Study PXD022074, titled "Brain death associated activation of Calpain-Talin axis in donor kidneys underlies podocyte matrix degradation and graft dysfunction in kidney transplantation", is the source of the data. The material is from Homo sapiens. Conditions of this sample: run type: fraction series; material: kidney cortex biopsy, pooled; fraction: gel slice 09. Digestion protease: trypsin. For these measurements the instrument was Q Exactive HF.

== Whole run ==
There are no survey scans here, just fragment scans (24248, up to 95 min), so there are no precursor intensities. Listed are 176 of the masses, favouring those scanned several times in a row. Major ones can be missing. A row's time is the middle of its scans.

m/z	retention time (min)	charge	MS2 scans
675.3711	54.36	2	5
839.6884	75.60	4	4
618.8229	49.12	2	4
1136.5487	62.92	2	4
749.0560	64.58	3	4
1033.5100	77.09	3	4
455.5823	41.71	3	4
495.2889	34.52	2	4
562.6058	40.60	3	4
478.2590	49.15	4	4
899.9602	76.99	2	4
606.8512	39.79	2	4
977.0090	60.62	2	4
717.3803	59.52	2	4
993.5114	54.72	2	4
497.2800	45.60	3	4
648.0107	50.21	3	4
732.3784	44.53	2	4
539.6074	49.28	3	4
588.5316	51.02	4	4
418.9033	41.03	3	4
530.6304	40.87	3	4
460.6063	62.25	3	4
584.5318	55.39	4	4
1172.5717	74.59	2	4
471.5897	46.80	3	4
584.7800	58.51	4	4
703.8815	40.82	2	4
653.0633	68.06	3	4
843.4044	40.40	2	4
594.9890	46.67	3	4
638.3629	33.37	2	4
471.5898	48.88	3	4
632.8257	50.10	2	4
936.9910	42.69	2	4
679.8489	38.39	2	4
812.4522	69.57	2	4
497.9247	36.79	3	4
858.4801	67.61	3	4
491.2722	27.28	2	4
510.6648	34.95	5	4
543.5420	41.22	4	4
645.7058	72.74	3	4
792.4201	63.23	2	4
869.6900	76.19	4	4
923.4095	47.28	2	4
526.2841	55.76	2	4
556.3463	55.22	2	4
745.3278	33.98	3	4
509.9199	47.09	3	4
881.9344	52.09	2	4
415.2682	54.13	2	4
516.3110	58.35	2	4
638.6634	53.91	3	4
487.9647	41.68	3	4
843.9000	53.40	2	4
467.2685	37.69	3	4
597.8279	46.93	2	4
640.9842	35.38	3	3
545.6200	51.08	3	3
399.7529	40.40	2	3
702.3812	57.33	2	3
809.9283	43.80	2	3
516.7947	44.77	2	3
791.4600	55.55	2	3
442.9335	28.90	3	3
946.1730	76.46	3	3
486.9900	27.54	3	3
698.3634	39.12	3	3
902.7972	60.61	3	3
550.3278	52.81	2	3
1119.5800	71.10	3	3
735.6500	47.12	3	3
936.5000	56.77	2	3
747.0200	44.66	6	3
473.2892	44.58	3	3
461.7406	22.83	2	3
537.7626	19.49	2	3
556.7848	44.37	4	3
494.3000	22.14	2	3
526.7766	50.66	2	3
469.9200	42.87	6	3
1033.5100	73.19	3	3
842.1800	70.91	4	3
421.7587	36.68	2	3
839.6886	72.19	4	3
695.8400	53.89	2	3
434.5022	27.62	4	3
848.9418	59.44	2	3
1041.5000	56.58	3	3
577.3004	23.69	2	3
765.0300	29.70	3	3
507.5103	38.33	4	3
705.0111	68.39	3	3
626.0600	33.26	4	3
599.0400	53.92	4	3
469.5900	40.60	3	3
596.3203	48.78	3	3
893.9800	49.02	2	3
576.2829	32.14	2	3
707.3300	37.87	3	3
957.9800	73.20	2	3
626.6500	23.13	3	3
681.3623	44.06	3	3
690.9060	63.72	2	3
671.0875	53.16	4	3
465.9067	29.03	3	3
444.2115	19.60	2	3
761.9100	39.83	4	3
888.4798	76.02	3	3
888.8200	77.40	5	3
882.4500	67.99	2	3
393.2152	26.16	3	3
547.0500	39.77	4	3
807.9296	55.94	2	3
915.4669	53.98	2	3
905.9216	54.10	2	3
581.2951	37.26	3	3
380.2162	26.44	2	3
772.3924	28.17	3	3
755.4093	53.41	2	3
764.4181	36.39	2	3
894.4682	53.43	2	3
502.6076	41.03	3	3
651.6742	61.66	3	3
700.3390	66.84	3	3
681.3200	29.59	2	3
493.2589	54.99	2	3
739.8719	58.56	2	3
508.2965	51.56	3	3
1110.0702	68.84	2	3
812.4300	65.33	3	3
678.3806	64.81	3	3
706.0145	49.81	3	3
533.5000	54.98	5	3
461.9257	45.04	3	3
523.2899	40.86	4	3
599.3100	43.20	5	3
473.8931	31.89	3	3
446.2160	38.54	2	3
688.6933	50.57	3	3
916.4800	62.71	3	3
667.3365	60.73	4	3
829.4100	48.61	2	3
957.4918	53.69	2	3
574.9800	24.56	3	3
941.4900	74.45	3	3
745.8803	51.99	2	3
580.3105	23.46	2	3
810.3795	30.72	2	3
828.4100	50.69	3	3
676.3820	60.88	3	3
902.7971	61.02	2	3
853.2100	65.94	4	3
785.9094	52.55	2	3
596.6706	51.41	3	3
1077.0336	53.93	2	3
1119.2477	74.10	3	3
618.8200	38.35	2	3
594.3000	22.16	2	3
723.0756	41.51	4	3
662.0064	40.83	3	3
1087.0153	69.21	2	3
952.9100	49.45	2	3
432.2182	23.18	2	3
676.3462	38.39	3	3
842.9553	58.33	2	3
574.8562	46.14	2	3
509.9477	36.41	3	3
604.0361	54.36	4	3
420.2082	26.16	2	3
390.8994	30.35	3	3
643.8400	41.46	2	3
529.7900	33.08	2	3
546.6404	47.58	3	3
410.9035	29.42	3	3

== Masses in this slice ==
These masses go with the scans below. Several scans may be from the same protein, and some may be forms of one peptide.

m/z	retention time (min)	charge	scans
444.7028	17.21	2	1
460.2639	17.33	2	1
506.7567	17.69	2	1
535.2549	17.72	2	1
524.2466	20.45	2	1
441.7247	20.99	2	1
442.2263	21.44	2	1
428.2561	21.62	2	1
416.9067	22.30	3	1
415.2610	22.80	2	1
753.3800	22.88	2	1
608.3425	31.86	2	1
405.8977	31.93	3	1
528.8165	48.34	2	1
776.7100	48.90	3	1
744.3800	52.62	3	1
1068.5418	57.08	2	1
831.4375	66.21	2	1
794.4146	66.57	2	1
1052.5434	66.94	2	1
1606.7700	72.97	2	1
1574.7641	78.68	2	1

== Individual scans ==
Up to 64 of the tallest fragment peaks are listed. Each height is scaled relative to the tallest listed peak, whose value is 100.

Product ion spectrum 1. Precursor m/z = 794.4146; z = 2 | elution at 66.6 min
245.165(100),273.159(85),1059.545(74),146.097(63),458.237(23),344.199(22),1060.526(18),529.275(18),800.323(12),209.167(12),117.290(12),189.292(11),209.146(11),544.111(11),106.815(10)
What each peak is: 1059.545 y10 | 273.159 b2 | 344.199 b3 | 458.237 b4 | 529.275 b5 | 245.165 a2
First choice: [+26.0157]-VFANAPDSAC[+57.0215]VIGLK (confidence 40%) or something unlisted (confidence 60%)
Source protein: ATP-dependent 6-phosphofructokinase, liver type (PFKL, P17858), if the peptide is right

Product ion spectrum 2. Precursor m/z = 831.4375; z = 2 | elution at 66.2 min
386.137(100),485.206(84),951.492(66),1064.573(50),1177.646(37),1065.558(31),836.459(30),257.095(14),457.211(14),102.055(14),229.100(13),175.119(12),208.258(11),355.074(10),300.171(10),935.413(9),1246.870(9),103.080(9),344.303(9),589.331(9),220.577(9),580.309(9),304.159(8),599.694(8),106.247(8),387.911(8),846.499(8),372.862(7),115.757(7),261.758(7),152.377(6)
What each peak is: 175.119 y1 | 304.159 y2 | 580.309 y4 | 836.459 y6 | 951.492 y7 | 1064.573 y8 | 1177.646 y9 | 589.331 y9++ | 257.095 b2 | 386.137 b3 | 485.206 b4 | 229.100 a2 | 457.211 a4 | 102.055 imm. E
First choice: C[+39.9949]IEVLIDKQYIER (confidence 75%) or something unlisted (confidence 25%)
Source protein: Cullin-2 (CUL2, Q13617), if the peptide is right

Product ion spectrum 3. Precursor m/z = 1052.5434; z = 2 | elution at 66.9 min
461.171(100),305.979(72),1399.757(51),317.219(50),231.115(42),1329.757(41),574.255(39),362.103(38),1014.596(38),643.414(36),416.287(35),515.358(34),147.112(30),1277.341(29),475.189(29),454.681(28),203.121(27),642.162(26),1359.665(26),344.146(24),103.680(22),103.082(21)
What each peak is: 147.112 y1 | 317.219 y3 | 416.287 y4 | 515.358 y5 | 643.414 y6 | 1014.596 y10 | 231.115 b2 | 461.171 b4 | 574.255 b5 | 203.121 a2 | 344.146 int DDI | 362.103 int MDD | 475.189 int MDDI
First choice: VMDDIMASNLNSAVQVVGLK (confidence 90%)
Source protein: Armadillo repeat-containing X-linked protein 2 (ARMCX2, Q7L311)

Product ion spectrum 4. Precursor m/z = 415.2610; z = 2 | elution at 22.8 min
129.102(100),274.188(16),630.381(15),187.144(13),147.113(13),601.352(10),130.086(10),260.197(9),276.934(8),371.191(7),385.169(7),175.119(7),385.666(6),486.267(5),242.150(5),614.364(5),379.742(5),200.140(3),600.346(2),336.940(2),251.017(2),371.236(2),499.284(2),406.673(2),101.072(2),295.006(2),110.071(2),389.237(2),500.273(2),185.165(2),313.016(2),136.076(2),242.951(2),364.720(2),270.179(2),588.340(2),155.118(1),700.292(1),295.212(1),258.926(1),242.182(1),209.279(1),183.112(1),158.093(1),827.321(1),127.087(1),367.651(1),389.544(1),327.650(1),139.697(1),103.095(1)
What each peak is: 147.113 y1 | 260.197 y2 | 389.237 y3 | 630.381 y5 | 379.742 y6++ | 200.140 b2 | 129.102 y1-H2O | 130.086 y1-NH3 | 499.284 y4-H2O | 500.273 y4-NH3 | 183.112 b2-NH3 | 295.212 b3-H2O | 371.191 int LQE | 101.072 imm. Q
First choice: AKLQEIK (confidence 85%) or something unlisted (confidence 15%)

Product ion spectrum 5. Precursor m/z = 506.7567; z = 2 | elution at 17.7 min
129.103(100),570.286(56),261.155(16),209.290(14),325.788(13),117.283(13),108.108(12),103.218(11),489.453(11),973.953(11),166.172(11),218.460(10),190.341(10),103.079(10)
What each peak is: 261.155 y2 | 570.286 y5 | 129.103 y1-H2O
First choice: KNEAPPDNK (confidence 90%)
Source protein: Choline transporter-like protein 4 (SLC44A4, Q53GD3)

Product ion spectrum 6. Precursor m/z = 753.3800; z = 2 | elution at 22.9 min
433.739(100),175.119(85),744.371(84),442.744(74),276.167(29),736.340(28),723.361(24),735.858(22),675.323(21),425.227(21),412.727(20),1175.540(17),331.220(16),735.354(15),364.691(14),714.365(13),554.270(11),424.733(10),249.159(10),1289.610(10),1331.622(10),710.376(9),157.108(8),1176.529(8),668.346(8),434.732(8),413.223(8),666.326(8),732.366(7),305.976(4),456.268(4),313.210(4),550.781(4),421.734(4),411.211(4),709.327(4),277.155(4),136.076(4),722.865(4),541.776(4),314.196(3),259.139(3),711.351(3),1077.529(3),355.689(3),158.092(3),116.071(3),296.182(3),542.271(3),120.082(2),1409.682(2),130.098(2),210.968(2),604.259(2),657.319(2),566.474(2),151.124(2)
What each peak is: none
First choice: no reliable match

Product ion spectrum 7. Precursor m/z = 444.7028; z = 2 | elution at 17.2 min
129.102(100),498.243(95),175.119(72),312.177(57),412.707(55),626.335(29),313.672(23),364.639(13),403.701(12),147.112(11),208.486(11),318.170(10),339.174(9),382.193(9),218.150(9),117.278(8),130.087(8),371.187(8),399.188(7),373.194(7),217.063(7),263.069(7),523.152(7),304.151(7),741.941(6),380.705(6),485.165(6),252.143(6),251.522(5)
What each peak is: 175.119 y1 | 312.177 y2 | 498.243 y4 | 626.335 y5 | 313.672 y5++ | 371.187 y6++ | 263.069 b2 | 412.707 p-CH4SO++
First choice: M[+15.9949]DKGEHR (confidence 99%)
Source protein: RNA-binding protein EWS (EWSR1, Q01844)

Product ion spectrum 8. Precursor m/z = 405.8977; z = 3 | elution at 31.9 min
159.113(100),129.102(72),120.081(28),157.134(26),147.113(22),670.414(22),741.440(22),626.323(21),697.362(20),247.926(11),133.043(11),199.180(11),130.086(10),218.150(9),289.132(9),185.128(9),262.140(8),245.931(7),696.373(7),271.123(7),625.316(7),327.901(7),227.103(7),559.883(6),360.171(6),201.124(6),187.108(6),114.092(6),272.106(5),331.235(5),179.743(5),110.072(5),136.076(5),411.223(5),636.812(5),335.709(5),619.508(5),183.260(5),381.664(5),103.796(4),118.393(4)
What each peak is: 147.113 y1 | 218.150 y2 | 331.235 y3 | 670.414 y6 | 335.709 y6++ | 187.108 b2 | 129.102 y1-H2O | 130.086 y1-NH3 | 201.124 y2-NH3 | 625.316 b6-H2O | 159.113 a2 | 360.171 int C[+57.0215]KA | 411.223 int APEL | 133.043 imm. C(cam)
First choice: SVC[+57.0215]KAPELLAK (confidence 99%)
Source protein: Cullin-2 (CUL2, Q13617)

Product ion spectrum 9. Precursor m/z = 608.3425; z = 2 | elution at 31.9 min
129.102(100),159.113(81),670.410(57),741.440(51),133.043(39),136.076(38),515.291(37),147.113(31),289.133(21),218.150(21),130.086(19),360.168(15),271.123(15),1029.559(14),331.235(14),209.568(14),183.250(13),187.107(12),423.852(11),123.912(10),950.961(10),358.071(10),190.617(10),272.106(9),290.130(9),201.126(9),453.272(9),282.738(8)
The same neutral mass as scan 8, in a different charge state and at about the same time. Recurring here: scan 8's b2, y1, y2, y3 and y6.
What each peak is: 147.113 y1 | 218.150 y2 | 331.235 y3 | 670.410 y6 | 741.440 y7 | 1029.559 y9 | 515.291 y9++ | 187.107 b2 | 129.102 y1-H2O | 130.086 y1-NH3 | 201.126 y2-NH3 | 159.113 a2 | 289.133 int C[+57.0215]K | 360.168 int C[+57.0215]KA | 453.272 int PELL | 133.043 imm. C(cam)
First choice: SVC[+57.0215]KAPELLAK (confidence 99%)
Source protein: Cullin-2 (CUL2, Q13617)

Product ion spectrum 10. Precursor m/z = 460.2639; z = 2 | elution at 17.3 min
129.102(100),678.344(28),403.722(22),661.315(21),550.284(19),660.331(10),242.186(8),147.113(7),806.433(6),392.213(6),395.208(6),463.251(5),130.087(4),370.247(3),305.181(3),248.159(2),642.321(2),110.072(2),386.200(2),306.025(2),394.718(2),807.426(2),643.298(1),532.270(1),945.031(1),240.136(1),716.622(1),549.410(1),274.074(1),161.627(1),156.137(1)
What each peak is: 147.113 y1 | 248.159 y2 | 305.181 y3 | 392.213 y4 | 463.251 y5 | 550.284 y6 | 678.344 y7 | 806.433 y8 | 403.722 y8++ | 242.186 b2 | 370.247 b3 | 129.102 y1-H2O | 130.087 y1-NH3 | 532.270 y6-H2O | 660.331 y7-H2O | 661.315 y7-NH3 | 394.718 y8-H2O++ | 395.208 y8-NH3++
First choice: IKQSASGTK (confidence 99%)
Source protein: ATP-dependent 6-phosphofructokinase, liver type (PFKL, P17858) (or a close relative)

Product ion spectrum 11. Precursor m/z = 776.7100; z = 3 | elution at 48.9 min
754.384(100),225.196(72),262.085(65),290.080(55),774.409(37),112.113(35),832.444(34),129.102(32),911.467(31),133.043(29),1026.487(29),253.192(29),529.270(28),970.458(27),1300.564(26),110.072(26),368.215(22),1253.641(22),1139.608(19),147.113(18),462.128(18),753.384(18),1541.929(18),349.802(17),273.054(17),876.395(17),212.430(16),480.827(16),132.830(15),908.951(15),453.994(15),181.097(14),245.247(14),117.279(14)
What each peak is: 147.113 y1 | 774.409 y7 | 911.467 y8 | 1026.487 y9 | 1139.608 y10 | 1253.641 y11 | 832.444 y15++ | 290.080 b2 | 462.128 b4 | 129.102 y1-H2O | 133.043 a1 | 262.085 a2 | 110.072 imm. H
First choice: C[+57.0215]EGDTTPTIVNLDHPVISC[+57.0215]AK via the M+1 peak (confidence 90%)
Source protein: Hepatocyte growth factor (HGF, P14210)

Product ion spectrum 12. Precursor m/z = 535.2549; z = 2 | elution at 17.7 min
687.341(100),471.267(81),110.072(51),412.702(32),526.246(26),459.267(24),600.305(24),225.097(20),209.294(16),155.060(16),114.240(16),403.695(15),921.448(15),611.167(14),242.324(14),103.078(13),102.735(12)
What each peak is: 471.267 y4 | 600.305 y5 | 687.341 y6 | 412.702 y7++ | 403.695 y7-H2O++ | 526.246 p-H2O++ | 225.097 int SH | 110.072 imm. H
First choice: TGSHSEPQAR (confidence 90%)
Source protein: Constitutive coactivator of PPAR-gamma-like protein 1 (FAM120A, Q9NZB2)

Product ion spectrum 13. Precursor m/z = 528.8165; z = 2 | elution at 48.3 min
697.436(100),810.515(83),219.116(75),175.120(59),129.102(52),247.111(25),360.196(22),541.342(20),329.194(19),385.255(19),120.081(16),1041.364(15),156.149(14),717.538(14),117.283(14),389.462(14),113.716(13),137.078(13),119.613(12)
What each peak is: 175.120 y1 | 329.194 y3 | 541.342 y5 | 697.436 y7 | 810.515 y8 | 247.111 b2 | 360.196 b3 | 219.116 a2
First choice: M[+15.9949]VLGVIVPGR (confidence 99%)
Source protein: Hepatocyte growth factor (HGF, P14210)

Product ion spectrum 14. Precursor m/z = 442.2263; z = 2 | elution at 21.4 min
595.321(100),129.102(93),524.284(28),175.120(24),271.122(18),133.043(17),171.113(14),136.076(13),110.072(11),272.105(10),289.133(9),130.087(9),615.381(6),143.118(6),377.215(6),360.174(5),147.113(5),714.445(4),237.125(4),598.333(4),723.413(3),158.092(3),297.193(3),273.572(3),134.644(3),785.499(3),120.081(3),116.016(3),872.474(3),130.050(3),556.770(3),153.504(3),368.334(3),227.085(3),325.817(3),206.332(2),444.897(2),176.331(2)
What each peak is: 175.120 y1 | 377.215 y3 | 524.284 y4 | 595.321 y5 | 723.413 y6 | 289.133 b2 | 360.174 b3 | 158.092 y1-NH3 | 271.122 b2-H2O | 272.105 b2-NH3 | 133.043 a1 | 120.081 imm. F
First choice: C[+57.0215]KAFTTR (confidence 99%)
Source protein: ATP-dependent 6-phosphofructokinase, liver type (PFKL, P17858)

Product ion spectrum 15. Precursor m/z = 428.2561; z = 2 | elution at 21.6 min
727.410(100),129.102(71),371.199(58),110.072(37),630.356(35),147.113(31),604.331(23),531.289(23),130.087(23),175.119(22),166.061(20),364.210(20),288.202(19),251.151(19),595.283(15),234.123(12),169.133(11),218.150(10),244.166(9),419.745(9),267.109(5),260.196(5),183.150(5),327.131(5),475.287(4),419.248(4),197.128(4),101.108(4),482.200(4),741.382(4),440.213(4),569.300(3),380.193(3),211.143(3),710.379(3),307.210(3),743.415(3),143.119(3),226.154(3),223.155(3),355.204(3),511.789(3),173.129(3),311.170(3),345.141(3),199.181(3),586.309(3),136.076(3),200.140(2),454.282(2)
What each peak is: 175.119 y1 | 288.202 y2 | 531.289 y4 | 630.356 y5 | 727.410 y6 | 364.210 y6++ | 226.154 b2 | 710.379 y6-NH3 | 355.204 y6-H2O++ | 307.210 b3-H2O | 101.108 a1 | 419.248 p-H2O++ | 419.745 p-NH3++ | 311.170 int PVN | 440.213 int PVNE
First choice: KPVNELR (confidence 98%)
Source protein: Transforming growth factor-beta receptor-associated protein 1 (TGFBRAP1, Q8WUH2)

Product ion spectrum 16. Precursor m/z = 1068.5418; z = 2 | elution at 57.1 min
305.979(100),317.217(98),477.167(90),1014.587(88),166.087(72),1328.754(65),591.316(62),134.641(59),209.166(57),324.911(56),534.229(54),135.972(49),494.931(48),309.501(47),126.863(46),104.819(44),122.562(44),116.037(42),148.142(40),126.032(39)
What each peak is: 317.217 y3 | 1014.587 y10 | 1328.754 y13 | 477.167 b4
First choice: VM[+15.9949]DDIM[+15.9949]ASNLNSAVQVVGLK (confidence 60%) or something unlisted (confidence 40%)
Source protein: Armadillo repeat-containing X-linked protein 2 (ARMCX2, Q7L311), if the peptide is right

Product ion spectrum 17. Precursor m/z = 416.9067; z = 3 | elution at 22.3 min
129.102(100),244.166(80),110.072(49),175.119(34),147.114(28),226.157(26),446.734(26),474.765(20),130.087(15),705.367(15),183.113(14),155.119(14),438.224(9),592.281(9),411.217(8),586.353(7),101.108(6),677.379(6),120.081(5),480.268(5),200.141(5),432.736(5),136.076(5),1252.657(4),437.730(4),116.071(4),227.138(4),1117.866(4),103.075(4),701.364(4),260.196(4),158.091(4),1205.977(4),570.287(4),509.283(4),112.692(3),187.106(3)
What each peak is: 147.114 y1 | 244.166 y2 | 586.353 y6 | 474.765 y10++ | 200.141 b2 | 411.217 b9++ | 446.734 b10++ | 129.102 y1-H2O | 130.087 y1-NH3 | 226.157 y2-H2O | 227.138 y2-NH3 | 183.113 b2-NH3 | 437.730 b10-H2O++ | 438.224 b10-NH3++ | 101.108 a1 | 110.072 imm. H
First choice: KATPGAHTGAIPK (confidence 99%)
Source protein: Armadillo repeat-containing X-linked protein 2 (ARMCX2, Q7L311)

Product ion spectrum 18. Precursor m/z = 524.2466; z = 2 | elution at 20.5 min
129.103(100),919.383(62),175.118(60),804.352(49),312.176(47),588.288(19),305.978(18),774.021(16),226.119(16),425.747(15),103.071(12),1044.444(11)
What each peak is: 175.118 y1 | 312.176 y2 | 588.288 y4 | 804.352 y6 | 919.383 y7 | 226.119 b2-H2O
First choice: KDTDFEHR (confidence 99%)
Source protein: ATP-dependent 6-phosphofructokinase, liver type (PFKL, P17858)

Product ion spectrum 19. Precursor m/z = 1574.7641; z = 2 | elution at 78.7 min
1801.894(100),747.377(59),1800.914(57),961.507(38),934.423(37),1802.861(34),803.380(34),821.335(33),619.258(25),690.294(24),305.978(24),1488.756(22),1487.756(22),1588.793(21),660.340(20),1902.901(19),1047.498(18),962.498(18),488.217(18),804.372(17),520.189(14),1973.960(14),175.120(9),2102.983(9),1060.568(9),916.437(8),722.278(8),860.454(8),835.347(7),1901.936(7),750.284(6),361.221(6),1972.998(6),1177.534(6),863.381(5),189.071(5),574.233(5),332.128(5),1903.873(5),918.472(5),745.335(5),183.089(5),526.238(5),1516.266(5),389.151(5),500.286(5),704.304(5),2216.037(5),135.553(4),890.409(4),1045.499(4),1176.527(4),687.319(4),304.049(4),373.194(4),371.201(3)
What each peak is: 175.120 y1 | 361.221 y3 | 660.340 y6 | 747.377 y7 | 860.454 y8 | 961.507 y9 | 1060.568 y10 | 1487.756 y14 | 1588.793 y15 | 1800.914 y17 | 1901.936 y18 | 1972.998 y19 | 189.071 b2 | 520.189 b5 | 619.258 b6 | 750.284 b7 | 821.335 b8 | 934.423 b9 | 1047.498 b10 | 1176.527 b11 | 332.128 int MEA | 389.151 int GMEA | 1177.534 b11 isotope | 1488.756 y14 isotope
First choice: MGMEAVMALLEATPDTPAC[+57.0215]VVTLSGNQSVR (confidence 99%)
Source protein: ATP-dependent 6-phosphofructokinase, liver type (PFKL, P17858)

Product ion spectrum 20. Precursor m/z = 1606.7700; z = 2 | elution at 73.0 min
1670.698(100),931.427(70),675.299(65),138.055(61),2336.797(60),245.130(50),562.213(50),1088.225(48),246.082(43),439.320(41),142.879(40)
What each peak is: 1670.698 y14 | 562.213 b5 | 675.299 b6 | 931.427 b8 | 245.130 int PF
First choice: SDDPFIQQVALLTLSNNANYSC[+57.0215]NQETIR via the M+1 peak (confidence 60%) or something unlisted (confidence 40%)
Source protein: Armadillo repeat-containing X-linked protein 2 (ARMCX2, Q7L311), if the peptide is right

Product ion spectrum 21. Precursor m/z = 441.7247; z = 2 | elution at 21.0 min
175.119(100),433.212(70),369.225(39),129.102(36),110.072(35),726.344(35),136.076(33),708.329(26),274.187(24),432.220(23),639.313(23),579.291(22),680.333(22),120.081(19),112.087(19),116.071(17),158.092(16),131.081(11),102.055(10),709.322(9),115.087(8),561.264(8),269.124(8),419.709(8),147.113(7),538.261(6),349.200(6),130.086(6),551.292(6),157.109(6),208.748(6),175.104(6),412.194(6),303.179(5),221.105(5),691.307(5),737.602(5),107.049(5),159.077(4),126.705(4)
What each peak is: 175.119 y1 | 538.261 y4 | 639.313 y5 | 726.344 y6 | 432.220 b4 | 579.291 b5 | 708.329 b6 | 157.109 y1-H2O | 158.092 y1-NH3 | 709.322 y6-NH3 | 691.307 b6-NH3 | 551.292 a5 | 680.333 a6 | 433.212 p-NH3++ | 102.055 imm. E | 112.087 imm. R-NH3 | 120.081 imm. F
First choice: RSTSFER (confidence 99%)
Source protein: Band 4.1-like protein 5 (EPB41L5, Q9HCM4)

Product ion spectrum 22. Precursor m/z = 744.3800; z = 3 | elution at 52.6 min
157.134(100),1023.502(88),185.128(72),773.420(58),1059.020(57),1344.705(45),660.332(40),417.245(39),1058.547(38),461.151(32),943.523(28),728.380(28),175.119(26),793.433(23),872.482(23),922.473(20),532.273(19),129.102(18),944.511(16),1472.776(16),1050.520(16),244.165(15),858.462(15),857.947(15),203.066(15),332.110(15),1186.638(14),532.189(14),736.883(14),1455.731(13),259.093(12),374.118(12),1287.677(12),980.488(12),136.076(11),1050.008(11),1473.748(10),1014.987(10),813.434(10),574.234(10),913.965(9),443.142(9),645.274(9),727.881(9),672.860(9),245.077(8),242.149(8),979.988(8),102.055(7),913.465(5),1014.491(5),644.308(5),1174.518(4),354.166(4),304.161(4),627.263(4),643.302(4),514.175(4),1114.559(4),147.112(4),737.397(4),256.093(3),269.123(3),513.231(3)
What each peak is: none
First choice: unknown

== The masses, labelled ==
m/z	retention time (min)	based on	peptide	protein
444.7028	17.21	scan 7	M[+15.9949]DKGEHR	EWSR1
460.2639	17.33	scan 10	IKQSASGTK	PFKL (or a close relative)
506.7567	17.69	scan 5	KNEAPPDNK	SLC44A4
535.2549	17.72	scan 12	TGSHSEPQAR	FAM120A
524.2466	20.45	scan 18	KDTDFEHR	PFKL
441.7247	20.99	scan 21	RSTSFER	EPB41L5
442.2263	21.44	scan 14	C[+57.0215]KAFTTR	PFKL
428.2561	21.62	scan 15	KPVNELR	TGFBRAP1
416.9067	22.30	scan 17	KATPGAHTGAIPK	ARMCX2
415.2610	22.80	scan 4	AKLQEIK	-
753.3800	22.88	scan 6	unknown	-
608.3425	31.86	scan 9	SVC[+57.0215]KAPELLAK	CUL2
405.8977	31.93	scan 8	SVC[+57.0215]KAPELLAK	CUL2
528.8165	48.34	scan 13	M[+15.9949]VLGVIVPGR	HGF
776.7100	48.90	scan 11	C[+57.0215]EGDTTPTIVNLDHPVISC[+57.0215]AK via the M+1 peak	HGF
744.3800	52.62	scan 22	unknown	-
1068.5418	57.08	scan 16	VM[+15.9949]DDIM[+15.9949]ASNLNSAVQVVGLK (uncertain)	ARMCX2, if the peptide is right
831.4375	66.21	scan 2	C[+39.9949]IEVLIDKQYIER (uncertain)	CUL2, if the peptide is right
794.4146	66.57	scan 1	[+26.0157]-VFANAPDSAC[+57.0215]VIGLK (only a guess)	PFKL, if the peptide is right
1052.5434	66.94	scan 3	VMDDIMASNLNSAVQVVGLK	ARMCX2
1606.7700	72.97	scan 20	SDDPFIQQVALLTLSNNANYSC[+57.0215]NQETIR via the M+1 peak (uncertain)	ARMCX2, if the peptide is right
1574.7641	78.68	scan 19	MGMEAVMALLEATPDTPAC[+57.0215]VVTLSGNQSVR	PFKL

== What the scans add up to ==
- Scans 3 and 17: 2 peptides of Armadillo repeat-containing X-linked protein 2 (ARMCX2, Q7L311). These scans cover residues 258-270 and 472-491 of its 632 residues. Scans 16 and 20 may belong here too.
- Scans 10, 14, 18 and 19: 4 peptides of ATP-dependent 6-phosphofructokinase, liver type (PFKL, P17858). These scans cover residues 89-95, 316-345, 555-563 and 727-734 of its 780 residues. 1 of the peptides could also come from a close relative. Scan 1 may belong here too.
- Scans 11 and 13: 2 peptides of Hepatocyte growth factor (HGF, P14210). These scans cover residues 469-489 and 686-695 of its 728 residues.